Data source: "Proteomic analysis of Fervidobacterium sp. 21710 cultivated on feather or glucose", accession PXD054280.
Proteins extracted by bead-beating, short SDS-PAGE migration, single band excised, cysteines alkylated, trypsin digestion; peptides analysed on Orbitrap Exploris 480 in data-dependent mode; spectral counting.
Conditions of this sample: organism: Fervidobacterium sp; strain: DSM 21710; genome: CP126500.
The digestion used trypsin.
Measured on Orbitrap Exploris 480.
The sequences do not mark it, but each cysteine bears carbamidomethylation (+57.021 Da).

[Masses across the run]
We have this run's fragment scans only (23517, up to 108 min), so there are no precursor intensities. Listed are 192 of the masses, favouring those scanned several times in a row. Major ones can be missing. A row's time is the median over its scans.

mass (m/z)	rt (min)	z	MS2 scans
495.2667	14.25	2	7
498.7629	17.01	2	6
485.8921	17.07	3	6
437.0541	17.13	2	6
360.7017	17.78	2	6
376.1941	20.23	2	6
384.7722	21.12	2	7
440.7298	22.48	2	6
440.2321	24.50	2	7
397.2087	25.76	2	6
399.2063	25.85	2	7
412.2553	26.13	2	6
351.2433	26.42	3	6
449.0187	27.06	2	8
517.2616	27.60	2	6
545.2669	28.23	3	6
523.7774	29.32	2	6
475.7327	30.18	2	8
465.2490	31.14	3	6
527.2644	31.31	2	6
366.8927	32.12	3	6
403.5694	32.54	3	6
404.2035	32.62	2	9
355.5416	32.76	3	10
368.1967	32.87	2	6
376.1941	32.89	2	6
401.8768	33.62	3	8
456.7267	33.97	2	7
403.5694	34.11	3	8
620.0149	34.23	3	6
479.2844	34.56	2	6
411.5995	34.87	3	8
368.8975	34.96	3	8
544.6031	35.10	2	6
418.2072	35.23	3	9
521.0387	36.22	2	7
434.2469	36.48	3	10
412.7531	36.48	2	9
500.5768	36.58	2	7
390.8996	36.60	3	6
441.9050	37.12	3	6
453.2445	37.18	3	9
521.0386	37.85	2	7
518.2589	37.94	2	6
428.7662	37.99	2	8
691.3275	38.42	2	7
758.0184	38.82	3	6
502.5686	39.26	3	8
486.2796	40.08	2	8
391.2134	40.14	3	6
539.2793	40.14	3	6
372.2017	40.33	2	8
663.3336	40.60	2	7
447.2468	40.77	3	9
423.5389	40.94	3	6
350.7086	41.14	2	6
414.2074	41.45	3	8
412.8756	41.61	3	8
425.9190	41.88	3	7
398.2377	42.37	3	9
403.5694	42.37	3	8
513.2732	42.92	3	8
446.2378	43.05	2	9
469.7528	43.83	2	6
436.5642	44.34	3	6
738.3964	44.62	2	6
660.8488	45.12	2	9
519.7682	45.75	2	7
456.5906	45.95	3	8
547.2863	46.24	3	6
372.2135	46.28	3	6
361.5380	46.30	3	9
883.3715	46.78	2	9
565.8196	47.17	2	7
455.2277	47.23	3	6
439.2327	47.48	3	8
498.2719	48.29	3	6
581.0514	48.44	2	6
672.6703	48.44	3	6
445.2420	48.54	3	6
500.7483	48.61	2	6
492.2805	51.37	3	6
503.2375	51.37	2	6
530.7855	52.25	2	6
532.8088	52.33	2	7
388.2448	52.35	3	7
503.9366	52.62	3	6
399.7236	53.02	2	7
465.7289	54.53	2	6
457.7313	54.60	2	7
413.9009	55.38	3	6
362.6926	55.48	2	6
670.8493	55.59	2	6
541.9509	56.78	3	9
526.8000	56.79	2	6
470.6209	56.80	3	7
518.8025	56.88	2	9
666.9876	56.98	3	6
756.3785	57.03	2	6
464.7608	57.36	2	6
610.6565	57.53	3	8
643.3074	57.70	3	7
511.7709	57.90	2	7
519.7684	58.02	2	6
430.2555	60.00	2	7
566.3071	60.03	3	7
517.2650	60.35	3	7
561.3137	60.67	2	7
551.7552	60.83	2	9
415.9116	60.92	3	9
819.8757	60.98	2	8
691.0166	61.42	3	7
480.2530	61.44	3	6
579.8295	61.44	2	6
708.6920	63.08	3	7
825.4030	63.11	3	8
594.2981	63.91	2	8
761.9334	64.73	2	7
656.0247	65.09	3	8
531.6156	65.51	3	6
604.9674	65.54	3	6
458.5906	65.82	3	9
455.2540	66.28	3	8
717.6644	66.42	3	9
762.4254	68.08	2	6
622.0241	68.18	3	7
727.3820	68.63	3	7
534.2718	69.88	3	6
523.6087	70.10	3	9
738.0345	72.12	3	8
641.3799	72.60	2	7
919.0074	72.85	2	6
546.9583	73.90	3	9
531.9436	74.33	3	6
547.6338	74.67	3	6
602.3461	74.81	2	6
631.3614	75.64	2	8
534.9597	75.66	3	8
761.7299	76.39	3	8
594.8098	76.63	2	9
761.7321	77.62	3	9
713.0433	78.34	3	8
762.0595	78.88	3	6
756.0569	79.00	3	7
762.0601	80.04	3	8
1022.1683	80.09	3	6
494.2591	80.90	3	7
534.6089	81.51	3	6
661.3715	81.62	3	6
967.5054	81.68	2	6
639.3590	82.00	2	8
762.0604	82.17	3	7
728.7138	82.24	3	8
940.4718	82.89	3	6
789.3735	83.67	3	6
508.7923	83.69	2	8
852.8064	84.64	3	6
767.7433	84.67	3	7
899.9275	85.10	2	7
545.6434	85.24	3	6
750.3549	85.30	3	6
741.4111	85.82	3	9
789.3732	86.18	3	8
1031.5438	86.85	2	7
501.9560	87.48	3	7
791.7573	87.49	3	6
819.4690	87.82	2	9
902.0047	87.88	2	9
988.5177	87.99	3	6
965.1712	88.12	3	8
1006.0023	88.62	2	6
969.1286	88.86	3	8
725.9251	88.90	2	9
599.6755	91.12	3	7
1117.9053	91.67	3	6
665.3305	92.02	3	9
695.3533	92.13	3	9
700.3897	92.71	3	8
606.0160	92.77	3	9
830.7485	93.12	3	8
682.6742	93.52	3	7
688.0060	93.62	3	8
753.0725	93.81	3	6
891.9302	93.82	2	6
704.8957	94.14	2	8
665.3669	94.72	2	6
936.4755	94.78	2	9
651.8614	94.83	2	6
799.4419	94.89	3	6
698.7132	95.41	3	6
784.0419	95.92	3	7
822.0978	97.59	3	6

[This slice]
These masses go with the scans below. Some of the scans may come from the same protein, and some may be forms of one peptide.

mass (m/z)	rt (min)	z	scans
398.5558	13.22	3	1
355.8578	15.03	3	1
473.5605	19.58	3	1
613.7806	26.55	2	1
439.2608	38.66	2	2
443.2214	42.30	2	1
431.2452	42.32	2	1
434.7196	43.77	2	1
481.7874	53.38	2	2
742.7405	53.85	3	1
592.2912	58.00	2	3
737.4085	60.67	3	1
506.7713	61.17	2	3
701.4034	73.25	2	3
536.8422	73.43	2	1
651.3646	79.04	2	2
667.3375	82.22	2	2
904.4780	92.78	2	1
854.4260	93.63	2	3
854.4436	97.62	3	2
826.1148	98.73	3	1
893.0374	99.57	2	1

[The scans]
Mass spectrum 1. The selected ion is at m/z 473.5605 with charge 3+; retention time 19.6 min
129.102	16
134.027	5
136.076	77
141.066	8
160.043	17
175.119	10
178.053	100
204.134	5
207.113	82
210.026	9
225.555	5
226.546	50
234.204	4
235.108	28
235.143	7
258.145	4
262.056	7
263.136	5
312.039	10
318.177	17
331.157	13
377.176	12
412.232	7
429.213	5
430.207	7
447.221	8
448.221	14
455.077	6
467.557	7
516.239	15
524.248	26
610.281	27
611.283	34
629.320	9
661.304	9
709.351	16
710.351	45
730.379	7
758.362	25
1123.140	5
First choice: TREEIEHFSDR - 99%
From: M18 family aminopeptidase (ENL60_02265, A0A832ITG0, Fervidobacterium pennivorans)
Assigned peaks: 175.12 [y1] | 331.16 [y5(2+)] | 377.18 [y3] | 448.22 [b7(2+)] | 467.56 [parent-H2O(3+)] | 516.24 [b4] | 524.25 [y4] | 629.32 [b5] | 661.30 [y5] | 758.36 [b6]
Probable co-eluting peptide: AYVYENGK/2 at m/z 472.23, with 204.13 [y2] | 235.11 [b2] | 318.18 [y3] | 447.22 [y4] | 610.28 [y5] | 709.35 [y6]

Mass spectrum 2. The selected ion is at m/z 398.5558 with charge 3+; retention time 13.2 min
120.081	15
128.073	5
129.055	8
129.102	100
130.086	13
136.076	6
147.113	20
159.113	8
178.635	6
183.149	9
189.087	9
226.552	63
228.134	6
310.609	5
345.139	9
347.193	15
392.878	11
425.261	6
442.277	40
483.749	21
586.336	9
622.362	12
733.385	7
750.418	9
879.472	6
First choice: KVSEQFKAEK - 99%
From: M18 family aminopeptidase (ENL60_02265, A0A832ITG0, Fervidobacterium pennivorans)
Assigned peaks: 120.08 [imm(F)] | 129.10 [y1-H2O] | 130.09 [y1-NH3] | 147.11 [y1] | 345.14 [internal-SEQ] | 347.19 [y3] | 392.88 [parent-NH3(3+)] | 483.75 [y8(2+)] | 622.36 [y5] | 733.39 [y6-NH3] | 750.42 [y6] | 879.47 [y7]

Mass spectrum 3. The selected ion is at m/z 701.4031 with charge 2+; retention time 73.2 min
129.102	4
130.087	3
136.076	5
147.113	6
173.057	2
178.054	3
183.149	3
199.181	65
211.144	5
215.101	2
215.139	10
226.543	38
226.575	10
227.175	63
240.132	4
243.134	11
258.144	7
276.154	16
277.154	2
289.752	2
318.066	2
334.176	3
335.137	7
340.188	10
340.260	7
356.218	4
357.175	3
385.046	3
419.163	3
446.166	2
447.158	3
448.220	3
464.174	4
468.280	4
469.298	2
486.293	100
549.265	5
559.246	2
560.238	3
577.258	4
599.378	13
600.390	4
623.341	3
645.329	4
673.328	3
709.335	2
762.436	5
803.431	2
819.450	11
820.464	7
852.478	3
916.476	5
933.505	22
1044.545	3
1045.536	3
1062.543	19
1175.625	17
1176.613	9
First choice: ILLENGYIPLEK - 99%
From: a variant or close relative of M18 family aminopeptidase (ENL60_02265, A0A832ITG0, Fervidobacterium pennivorans)
Assigned peaks: 129.10 [y1-H2O] | 130.09 [y1-NH3] | 136.08 [imm(Y)] | 147.11 [y1] | 183.15 [internal-IP-CO] | 199.18 [a2] | 211.14 [internal-IP] | 215.14 [internal-LE-CO] | 227.18 [b2] | 243.13 [internal-LE] | 258.14 [y2-H2O] | 276.15 [y2] | 277.15 [internal-YI] | 334.18 [internal-GYI] | 335.14 [internal-NGY] | 340.19 [internal-PLE] | 340.26 [b3] | 356.22 [internal-LLE] | 357.18 [internal-LEN] | 448.22 [internal-NGYI] | 464.17 [internal-ENGY] | 468.28 [y4-H2O] | 469.30 [b4] | 486.29 [y4] | 599.38 [y5] | 623.34 [b6-NH3] | 762.44 [y6] | 803.43 [b7] | 819.45 [y7] | 916.48 [y8-NH3] | 933.51 [y8] | 1044.55 [y9-H2O] | 1045.54 [y9-NH3] | 1062.54 [y9] | 1175.63 [y10]

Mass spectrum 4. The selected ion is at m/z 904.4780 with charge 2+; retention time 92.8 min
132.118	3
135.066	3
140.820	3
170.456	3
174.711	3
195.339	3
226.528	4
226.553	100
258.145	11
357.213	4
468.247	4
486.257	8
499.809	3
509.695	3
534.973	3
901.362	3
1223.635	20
First choice: TGVVEVPQEEFFSVLK - 90%
From: DNA mismatch repair protein MutT (ENT72_02325, A0A7C4VWA2, Fervidobacterium pennivorans)
Assigned peaks: 258.15 [b3] | 357.21 [b4] | 468.25 [b5-H2O] | 486.26 [b5] | 1223.64 [y10]

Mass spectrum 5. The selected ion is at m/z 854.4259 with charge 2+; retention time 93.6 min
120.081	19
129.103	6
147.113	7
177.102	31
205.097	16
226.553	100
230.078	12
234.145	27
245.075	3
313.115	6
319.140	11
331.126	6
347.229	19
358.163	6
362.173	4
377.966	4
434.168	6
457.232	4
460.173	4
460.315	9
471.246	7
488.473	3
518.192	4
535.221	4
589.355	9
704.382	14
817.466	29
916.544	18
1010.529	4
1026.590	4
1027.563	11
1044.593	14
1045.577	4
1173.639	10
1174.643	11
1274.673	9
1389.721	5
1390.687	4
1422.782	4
First choice: GFNDTEQVLDEIISK - 99%
From: M18 family aminopeptidase (ENL60_02265, A0A832ITG0, Fervidobacterium pennivorans)
Assigned peaks: 120.08 [imm(F)] | 129.10 [y1-H2O] | 147.11 [y1] | 177.10 [a2] | 205.10 [b2] | 230.08 [internal-ND] | 234.15 [y2] | 245.08 [internal-DE] | 313.12 [internal-NDT-H2O] | 319.14 [b3] | 331.13 [internal-NDT] | 347.23 [y3] | 358.16 [internal-LDE] | 434.17 [b4] | 457.23 [internal-VLDE] | 460.32 [y4] | 471.25 [internal-LDEI] | 518.19 [b5-NH3] | 535.22 [b5] | 589.36 [y5] | 704.38 [y6] | 817.47 [y7] | 916.54 [y8] | 1026.59 [y9-H2O] | 1027.56 [y9-NH3] | 1044.59 [y9] | 1173.64 [y10] | 1174.64 [y10 13C] | 1274.67 [y11] | 1389.72 [y12]

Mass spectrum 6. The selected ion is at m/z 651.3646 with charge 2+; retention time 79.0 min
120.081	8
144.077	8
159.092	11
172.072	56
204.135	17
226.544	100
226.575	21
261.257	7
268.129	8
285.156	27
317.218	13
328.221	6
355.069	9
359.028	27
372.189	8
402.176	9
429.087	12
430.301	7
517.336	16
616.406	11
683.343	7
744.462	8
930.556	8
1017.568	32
First choice: NGISWQVSLLGK - 99%
From: M18 family aminopeptidase (ENL60_02265, A0A832ITG0, Fervidobacterium pennivorans)
Assigned peaks: 144.08 [a2] | 159.09 [imm(W)] | 172.07 [b2] | 204.14 [y2] | 268.13 [b3-NH3] | 285.16 [b3] | 317.22 [y3] | 372.19 [b4] | 402.18 [internal-SWQ] | 430.30 [y4] | 517.34 [y5] | 616.41 [y6] | 744.46 [y7] | 1017.57 [y9]

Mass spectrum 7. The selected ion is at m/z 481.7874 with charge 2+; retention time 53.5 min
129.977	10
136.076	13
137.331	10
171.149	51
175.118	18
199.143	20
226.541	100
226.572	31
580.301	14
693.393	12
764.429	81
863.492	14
First choice: VVALYLER - 99%
From: DNA mismatch repair protein MutT (ENT72_02325, A0A7C4VWA2, Fervidobacterium pennivorans)
Assigned peaks: 136.08 [imm(Y)] | 171.15 [a2] | 175.12 [y1] | 199.14 [b2] | 580.30 [y4] | 693.39 [y5] | 764.43 [y6] | 863.49 [y7]

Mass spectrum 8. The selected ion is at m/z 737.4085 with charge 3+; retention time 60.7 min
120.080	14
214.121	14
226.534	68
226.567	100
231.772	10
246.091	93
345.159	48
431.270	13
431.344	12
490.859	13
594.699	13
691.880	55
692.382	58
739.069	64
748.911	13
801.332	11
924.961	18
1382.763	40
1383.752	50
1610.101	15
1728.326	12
First choice: MNVILGSIPLEGEEKEPVKK - 60%
From: M18 family aminopeptidase (ENL60_02265, A0A832ITG0, Fervidobacterium pennivorans), if the peptide is right
Assigned peaks: 246.09 [b2] | 345.16 [b3] | 691.88 [y12(2+)] | 692.38 [y12(2+) 13C] | 1382.76 [y12]

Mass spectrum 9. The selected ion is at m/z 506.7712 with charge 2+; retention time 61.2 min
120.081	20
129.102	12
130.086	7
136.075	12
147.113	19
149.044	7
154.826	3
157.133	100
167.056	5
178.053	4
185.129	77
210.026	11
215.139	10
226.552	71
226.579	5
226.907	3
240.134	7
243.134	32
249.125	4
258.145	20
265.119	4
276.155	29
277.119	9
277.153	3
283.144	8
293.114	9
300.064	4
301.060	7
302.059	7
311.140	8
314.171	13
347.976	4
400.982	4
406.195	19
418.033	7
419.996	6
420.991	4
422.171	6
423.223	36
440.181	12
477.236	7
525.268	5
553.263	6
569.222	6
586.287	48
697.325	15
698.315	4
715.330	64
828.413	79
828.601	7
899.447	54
First choice: LAIEYFEK - 99%
From: M18 family aminopeptidase (ENL60_02265, A0A832ITG0, Fervidobacterium pennivorans)
Assigned peaks: 120.08 [imm(F)] | 129.10 [y1-H2O] | 130.09 [y1-NH3] | 136.08 [imm(Y)] | 147.11 [y1] | 157.13 [a2] | 185.13 [b2] | 215.14 [internal-IE-CO] | 243.13 [internal-IE] | 249.13 [internal-FE-CO] | 258.15 [y2-H2O] | 265.12 [internal-EY-CO] | 276.16 [y2] | 277.12 [internal-FE] | 283.14 [internal-YF-CO] | 293.11 [internal-EY] | 311.14 [internal-YF] | 314.17 [internal-AIE] | 406.20 [y3-NH3] | 422.17 [internal-EYF-H2O] | 423.22 [y3] | 440.18 [internal-EYF] | 477.24 [internal-AIEY] | 553.26 [internal-IEYF] | 569.22 [internal-EYFE] | 586.29 [y4] | 697.33 [y5-H2O] | 715.33 [y5] | 828.41 [y6] | 899.45 [y7]

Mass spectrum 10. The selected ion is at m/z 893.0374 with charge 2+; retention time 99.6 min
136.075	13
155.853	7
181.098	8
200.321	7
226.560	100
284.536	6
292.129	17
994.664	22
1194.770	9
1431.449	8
First choice: YQWLSLPLALVGVVVK - 60%
From: M18 family aminopeptidase (ENL60_02265, A0A832ITG0, Fervidobacterium pennivorans), if the peptide is right
Assigned peaks: 136.08 [imm(Y)] | 292.13 [b2] | 994.66 [y10] | 1194.77 [y12]

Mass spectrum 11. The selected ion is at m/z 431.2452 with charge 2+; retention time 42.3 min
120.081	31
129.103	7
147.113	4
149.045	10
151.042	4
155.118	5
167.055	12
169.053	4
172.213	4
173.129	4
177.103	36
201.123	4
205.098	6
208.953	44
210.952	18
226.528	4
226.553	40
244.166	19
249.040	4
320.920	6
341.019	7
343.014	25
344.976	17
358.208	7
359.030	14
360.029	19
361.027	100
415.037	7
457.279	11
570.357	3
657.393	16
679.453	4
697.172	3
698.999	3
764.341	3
First choice: unknown

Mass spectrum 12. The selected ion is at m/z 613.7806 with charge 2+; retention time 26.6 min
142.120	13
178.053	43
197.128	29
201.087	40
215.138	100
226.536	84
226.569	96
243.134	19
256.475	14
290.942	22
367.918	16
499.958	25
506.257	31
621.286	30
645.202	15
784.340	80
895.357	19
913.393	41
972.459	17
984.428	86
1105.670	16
First choice: EIAEYDETTR - 99%
From: DNA mismatch repair protein MutT (ENT72_02325, A0A7C4VWA2, Fervidobacterium pennivorans)
Assigned peaks: 201.09 [internal-AE] | 215.14 [a2] | 243.13 [b2] | 506.26 [y4] | 621.29 [y5] | 784.34 [y6] | 913.39 [y7] | 984.43 [y8]

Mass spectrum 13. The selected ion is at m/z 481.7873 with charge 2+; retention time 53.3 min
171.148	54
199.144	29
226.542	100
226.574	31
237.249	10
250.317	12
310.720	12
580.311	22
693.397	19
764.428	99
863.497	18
Same precursor as scan 7 and at about the same time. Recurring here: that scan's b2, y4, y5, y6 and y7.
First choice: VVALYLER - 99%
From: DNA mismatch repair protein MutT (ENT72_02325, A0A7C4VWA2, Fervidobacterium pennivorans)
Assigned peaks: 171.15 [a2] | 199.14 [b2] | 580.31 [y4] | 693.40 [y5] | 764.43 [y6] | 863.50 [y7]

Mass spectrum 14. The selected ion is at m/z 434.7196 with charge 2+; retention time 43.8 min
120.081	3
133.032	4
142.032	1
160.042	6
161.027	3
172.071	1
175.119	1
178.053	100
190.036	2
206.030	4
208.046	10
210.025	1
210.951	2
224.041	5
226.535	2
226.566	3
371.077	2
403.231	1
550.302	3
First choice: NGFFVER - 90%
From: DNA mismatch repair protein MutT (ENT72_02325, A0A7C4VWA2, Fervidobacterium pennivorans)
Assigned peaks: 120.08 [imm(F)] | 172.07 [b2] | 175.12 [y1] | 403.23 [y3] | 550.30 [y4]

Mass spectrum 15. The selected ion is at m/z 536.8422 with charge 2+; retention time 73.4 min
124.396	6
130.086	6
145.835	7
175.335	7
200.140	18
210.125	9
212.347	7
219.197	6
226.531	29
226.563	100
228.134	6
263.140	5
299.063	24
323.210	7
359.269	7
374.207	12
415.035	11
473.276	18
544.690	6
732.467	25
First choice: QVIPYIVLK - 70%
From: DNA mismatch repair protein MutT (ENT72_02325, A0A7C4VWA2, Fervidobacterium pennivorans), if the peptide is right
Assigned peaks: 130.09 [y1-NH3] | 200.14 [a2] | 210.13 [b2-H2O] | 228.13 [b2] | 323.21 [b3-H2O] | 359.27 [y3] | 374.21 [internal-IPY] | 473.28 [internal-VIPY] | 732.47 [y6]

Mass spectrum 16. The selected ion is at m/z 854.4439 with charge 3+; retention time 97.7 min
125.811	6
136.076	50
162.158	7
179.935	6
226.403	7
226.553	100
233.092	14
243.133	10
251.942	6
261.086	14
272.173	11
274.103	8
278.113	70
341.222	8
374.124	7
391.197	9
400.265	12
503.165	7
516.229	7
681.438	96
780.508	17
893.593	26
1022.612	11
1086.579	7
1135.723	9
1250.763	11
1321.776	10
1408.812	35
First choice: YNIEEEDFISADLELVPALKPR - 99%
From: M18 family aminopeptidase (ENL60_02265, A0A832ITG0, Fervidobacterium pennivorans)
Assigned peaks: 136.08 [imm(Y)] | 243.13 [internal-IE] | 261.09 [b2-NH3] | 272.17 [y2] | 274.10 [internal-SAD] | 278.11 [b2] | 341.22 [y6(2+)] | 391.20 [b3] | 400.27 [y3] | 503.17 [internal-EEED] | 681.44 [y6] | 780.51 [y7] | 893.59 [y8] | 1135.72 [y10] | 1321.78 [y12] | 1408.81 [y13]

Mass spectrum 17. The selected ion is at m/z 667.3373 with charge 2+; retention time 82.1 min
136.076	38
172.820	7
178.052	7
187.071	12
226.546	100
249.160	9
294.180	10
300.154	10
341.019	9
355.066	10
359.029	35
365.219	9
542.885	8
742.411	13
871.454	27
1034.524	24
First choice: ADLYETYLAFK - 99%
From: M18 family aminopeptidase (ENL60_02265, A0A832ITG0, Fervidobacterium pennivorans)
Assigned peaks: 136.08 [imm(Y)] | 187.07 [b2] | 294.18 [y2] | 300.15 [b3] | 365.22 [y3] | 742.41 [y6] | 871.45 [y7] | 1034.52 [y8]

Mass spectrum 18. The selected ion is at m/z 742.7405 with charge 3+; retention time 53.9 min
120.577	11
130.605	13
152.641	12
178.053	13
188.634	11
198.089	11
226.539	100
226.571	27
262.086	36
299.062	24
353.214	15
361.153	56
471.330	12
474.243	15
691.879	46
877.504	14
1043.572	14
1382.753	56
First choice: M[Oxidation]NVILGSIPLEGEEKEPVKK - 90%
From: M18 family aminopeptidase (ENL60_02265, A0A832ITG0, Fervidobacterium pennivorans)
Assigned peaks: 198.09 [b2-CH4SO] | 262.09 [b2] | 361.15 [b3] | 471.33 [y4] | 474.24 [b4] | 691.88 [y12(2+)] | 1043.57 [y9] | 1382.75 [y12]

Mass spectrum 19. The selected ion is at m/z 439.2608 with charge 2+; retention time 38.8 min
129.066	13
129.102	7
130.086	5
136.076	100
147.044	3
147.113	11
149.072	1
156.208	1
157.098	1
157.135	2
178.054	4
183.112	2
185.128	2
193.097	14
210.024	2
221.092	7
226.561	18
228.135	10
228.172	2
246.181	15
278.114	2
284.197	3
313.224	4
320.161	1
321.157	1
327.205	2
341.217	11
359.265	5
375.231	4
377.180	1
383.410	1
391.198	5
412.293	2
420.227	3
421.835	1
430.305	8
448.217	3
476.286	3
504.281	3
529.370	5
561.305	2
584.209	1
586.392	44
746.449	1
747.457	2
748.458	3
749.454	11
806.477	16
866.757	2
First choice: AGYGVAIVK - 99%
From: M18 family aminopeptidase (ENL60_02265, A0A832ITG0, Fervidobacterium pennivorans)
Assigned peaks: 129.07 [b2] | 129.10 [y1-H2O] | 130.09 [y1-NH3] | 136.08 [imm(Y)] | 147.11 [y1] | 157.10 [internal-GV] | 157.14 [internal-AI-CO] | 185.13 [internal-AI] | 193.10 [internal-GY-CO] | 221.09 [internal-GY] | 228.14 [internal-GVA] | 228.17 [y2-H2O] | 246.18 [y2] | 278.11 [internal-GYG] | 284.20 [internal-VAI] | 320.16 [internal-YGV] | 341.22 [internal-GVAI] | 359.27 [y3] | 375.23 [y7(2+)] | 377.18 [internal-GYGV] | 391.20 [internal-YGVA] | 412.29 [y4-H2O] | 420.23 [a5] | 430.31 [y4] | 448.22 [b5] | 529.37 [y5] | 586.39 [y6] | 749.45 [y7] | 806.48 [y8]

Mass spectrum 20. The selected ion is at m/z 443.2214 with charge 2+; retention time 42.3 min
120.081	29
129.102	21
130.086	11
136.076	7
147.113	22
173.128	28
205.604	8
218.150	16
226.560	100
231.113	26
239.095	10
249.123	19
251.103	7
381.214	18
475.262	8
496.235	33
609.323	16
First choice: EFIDYAK - 99%
From: M18 family aminopeptidase (ENL60_02265, A0A832ITG0, Fervidobacterium pennivorans)
Assigned peaks: 120.08 [imm(F)] | 129.10 [y1-H2O] | 130.09 [y1-NH3] | 136.08 [imm(Y)] | 147.11 [y1] | 218.15 [y2] | 249.12 [a2] | 381.21 [y3] | 496.24 [y4] | 609.32 [y5]

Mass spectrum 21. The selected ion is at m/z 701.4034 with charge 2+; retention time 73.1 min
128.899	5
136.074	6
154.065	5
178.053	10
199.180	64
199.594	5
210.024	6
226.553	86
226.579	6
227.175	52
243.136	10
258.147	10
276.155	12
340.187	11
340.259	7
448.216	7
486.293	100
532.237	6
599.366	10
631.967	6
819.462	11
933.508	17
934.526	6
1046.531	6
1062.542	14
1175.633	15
The same precursor as scan 3 and at about the same time. Recurring here: that scan's b2, b3, y2, y4, y7, y8, y9 and y10.
First choice: ILLENGYIPLEK - 99%
From: a variant or close relative of M18 family aminopeptidase (ENL60_02265, A0A832ITG0, Fervidobacterium pennivorans)
Assigned peaks: 136.07 [imm(Y)] | 199.18 [a2] | 227.18 [b2] | 243.14 [internal-LE] | 258.15 [y2-H2O] | 276.16 [y2] | 340.19 [internal-PLE] | 340.26 [b3] | 448.22 [internal-NGYI] | 486.29 [y4] | 819.46 [y7] | 933.51 [y8] | 1062.54 [y9] | 1175.63 [y10]

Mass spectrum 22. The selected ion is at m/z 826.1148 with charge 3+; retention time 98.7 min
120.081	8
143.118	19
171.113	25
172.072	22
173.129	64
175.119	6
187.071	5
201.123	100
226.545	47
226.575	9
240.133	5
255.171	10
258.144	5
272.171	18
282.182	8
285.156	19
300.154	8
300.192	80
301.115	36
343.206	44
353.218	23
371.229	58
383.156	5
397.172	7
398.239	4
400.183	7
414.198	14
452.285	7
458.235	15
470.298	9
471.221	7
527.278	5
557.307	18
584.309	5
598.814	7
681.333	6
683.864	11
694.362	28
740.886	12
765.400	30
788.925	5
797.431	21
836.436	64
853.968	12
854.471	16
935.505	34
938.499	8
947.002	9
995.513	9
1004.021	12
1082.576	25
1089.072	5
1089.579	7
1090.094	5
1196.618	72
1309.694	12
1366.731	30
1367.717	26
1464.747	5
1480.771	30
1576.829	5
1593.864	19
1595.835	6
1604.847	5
First choice: SLVAVNGEILNGINFVAAHVDAPR - 99%
From: a variant or close relative of M18 family aminopeptidase (ENL60_02265, A0A832ITG0, Fervidobacterium pennivorans)
Assigned peaks: 120.08 [imm(F)] | 143.12 [internal-VA-CO] | 171.11 [internal-VA] | 172.07 [internal-NG] | 173.13 [a2] | 175.12 [y1] | 187.07 [internal-GE] | 201.12 [b2] | 272.17 [y2] | 282.18 [b3-H2O] | 285.16 [internal-AVN] | 300.15 [internal-GEI] | 300.19 [b3] | 301.12 [internal-NGE] | 343.21 [y3] | 353.22 [b4-H2O] | 371.23 [b4] | 398.24 [internal-ILNG] | 400.18 [internal-VNGE] | 414.20 [internal-NGEI] | 452.29 [b5-H2O] | 458.24 [y4] | 470.30 [b5] | 557.31 [y5] | 598.81 [y11(2+)] | 683.86 [y13(2+)] | 694.36 [y6] | 740.89 [y14(2+)] | 765.40 [y7] | 788.93 [y15-NH3(2+)] | 797.43 [y15(2+)] | 836.44 [y8] | 853.97 [y16(2+)] | 854.47 [y16(2+) 13C] | 935.51 [y9] | 938.50 [y18-NH3(2+)] | 947.00 [y18(2+)] | 995.51 [y19-NH3(2+)] | 1004.02 [y19(2+)] | 1082.58 [y10] | 1089.07 [y21(2+)] | 1089.58 [y21(2+) 13C] | 1196.62 [y11] | 1309.69 [y12] | 1366.73 [y13] | 1480.77 [y14] | 1576.83 [y15-NH3] | 1593.86 [y15]

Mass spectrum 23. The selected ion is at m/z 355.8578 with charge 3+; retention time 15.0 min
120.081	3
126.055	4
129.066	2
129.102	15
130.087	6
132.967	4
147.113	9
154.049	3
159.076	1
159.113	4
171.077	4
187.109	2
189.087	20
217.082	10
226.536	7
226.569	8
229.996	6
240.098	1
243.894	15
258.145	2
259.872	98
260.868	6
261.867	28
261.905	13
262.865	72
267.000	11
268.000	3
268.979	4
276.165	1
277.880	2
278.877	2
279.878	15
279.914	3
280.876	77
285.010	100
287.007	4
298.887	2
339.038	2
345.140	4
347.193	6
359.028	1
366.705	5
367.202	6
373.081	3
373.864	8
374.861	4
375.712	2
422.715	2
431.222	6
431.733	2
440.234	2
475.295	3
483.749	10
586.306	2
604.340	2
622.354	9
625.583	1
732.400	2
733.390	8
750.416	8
Relative to scan 2, the neutral mass is about 128.09 Da lighter. Shared peaks include that scan's y1, y3, y5, y6 and y8(2+).
First choice: VSEQFKAEK - 90%
From: M18 family aminopeptidase (ENL60_02265, A0A832ITG0, Fervidobacterium pennivorans)
Assigned peaks: 120.08 [imm(F)] | 129.10 [y1-H2O] | 130.09 [y1-NH3] | 147.11 [y1] | 159.11 [a2] | 187.11 [b2] | 258.15 [y2-H2O] | 347.19 [y3] | 366.71 [y6-H2O(2+)] | 367.20 [y6-NH3(2+)] | 375.71 [y6(2+)] | 440.23 [y7(2+)] | 475.30 [y4] | 483.75 [y8(2+)] | 604.34 [y5-H2O] | 622.35 [y5] | 732.40 [y6-H2O] | 733.39 [y6-NH3] | 750.42 [y6]

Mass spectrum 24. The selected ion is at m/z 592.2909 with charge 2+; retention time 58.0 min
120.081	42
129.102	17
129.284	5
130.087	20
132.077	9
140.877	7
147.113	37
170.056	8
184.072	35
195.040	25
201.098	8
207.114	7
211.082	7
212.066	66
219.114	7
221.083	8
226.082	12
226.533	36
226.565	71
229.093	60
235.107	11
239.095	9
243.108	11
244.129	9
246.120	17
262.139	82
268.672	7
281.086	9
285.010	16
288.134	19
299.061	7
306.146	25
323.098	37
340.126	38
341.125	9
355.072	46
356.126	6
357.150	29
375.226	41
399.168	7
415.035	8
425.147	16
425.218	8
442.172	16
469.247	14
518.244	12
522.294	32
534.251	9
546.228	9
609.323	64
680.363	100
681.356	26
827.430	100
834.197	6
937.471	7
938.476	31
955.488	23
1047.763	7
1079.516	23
First choice: NNQFASFIDK - 99%
Assigned peaks: 120.08 [imm(F)] | 129.10 [y1-H2O] | 130.09 [y1-NH3] | 147.11 [y1] | 201.10 [a2] | 207.11 [internal-SF-CO] | 211.08 [b2-H2O] | 212.07 [b2-NH3] | 219.11 [internal-FA] | 229.09 [b2] | 235.11 [internal-SF] | 243.11 [internal-NQ] | 244.13 [y2-H2O] | 262.14 [y2] | 288.13 [internal-FAS-H2O] | 306.15 [internal-FAS] | 340.13 [b3-NH3] | 357.15 [b3] | 375.23 [y3] | 469.25 [y8-H2O(2+)] | 522.29 [y4] | 609.32 [y5] | 680.36 [y6] | 827.43 [y7] | 937.47 [y8-H2O] | 955.49 [y8]

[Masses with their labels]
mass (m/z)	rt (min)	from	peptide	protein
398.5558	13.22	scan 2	KVSEQFKAEK	M18 family aminopeptidase (A0A832ITG0)
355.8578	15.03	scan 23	VSEQFKAEK	M18 family aminopeptidase (A0A832ITG0)
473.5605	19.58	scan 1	TREEIEHFSDR	M18 family aminopeptidase (A0A832ITG0)
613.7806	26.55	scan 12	EIAEYDETTR	DNA mismatch repair protein MutT (A0A7C4VWA2)
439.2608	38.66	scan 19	AGYGVAIVK	M18 family aminopeptidase (A0A832ITG0)
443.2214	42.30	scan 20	EFIDYAK	M18 family aminopeptidase (A0A832ITG0)
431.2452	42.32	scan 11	no label	-
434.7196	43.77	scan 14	NGFFVER	DNA mismatch repair protein MutT (A0A7C4VWA2)
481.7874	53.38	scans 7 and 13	VVALYLER	DNA mismatch repair protein MutT (A0A7C4VWA2)
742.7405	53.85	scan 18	M[Oxidation]NVILGSIPLEGEEKEPVKK	M18 family aminopeptidase (A0A832ITG0)
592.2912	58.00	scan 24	NNQFASFIDK	-
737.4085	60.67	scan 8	MNVILGSIPLEGEEKEPVKK (uncertain)	M18 family aminopeptidase (A0A832ITG0), if the peptide is right
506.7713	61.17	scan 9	LAIEYFEK	M18 family aminopeptidase (A0A832ITG0)
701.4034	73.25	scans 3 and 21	ILLENGYIPLEK	a variant or close relative of M18 family aminopeptidase (A0A832ITG0)
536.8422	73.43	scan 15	QVIPYIVLK (uncertain)	DNA mismatch repair protein MutT (A0A7C4VWA2), if the peptide is right
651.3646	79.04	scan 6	NGISWQVSLLGK	M18 family aminopeptidase (A0A832ITG0)
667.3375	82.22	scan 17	ADLYETYLAFK	M18 family aminopeptidase (A0A832ITG0)
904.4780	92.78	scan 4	TGVVEVPQEEFFSVLK	DNA mismatch repair protein MutT (A0A7C4VWA2)
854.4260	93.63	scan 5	GFNDTEQVLDEIISK	M18 family aminopeptidase (A0A832ITG0)
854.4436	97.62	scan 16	YNIEEEDFISADLELVPALKPR	M18 family aminopeptidase (A0A832ITG0)
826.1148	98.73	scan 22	SLVAVNGEILNGINFVAAHVDAPR	a variant or close relative of M18 family aminopeptidase (A0A832ITG0)
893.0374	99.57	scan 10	YQWLSLPLALVGVVVK (uncertain)	M18 family aminopeptidase (A0A832ITG0), if the peptide is right

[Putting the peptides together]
- Scans 1, 2, 3, 5, 6, 9, 16, 17, 18, 19, 20, 21, 22 and 23: 13 peptides of M18 family aminopeptidase (ENL60_02265, A0A832ITG0, Fervidobacterium pennivorans) or of its close relatives. Scans 8 and 10 may belong here too.
- Scans 4, 7, 12, 13 and 14: 4 peptides of DNA mismatch repair protein MutT (ENT72_02325, A0A7C4VWA2, Fervidobacterium pennivorans). These scans cover residues 29-61 and 190-197 of its 200 residues. Scan 15 may belong here too.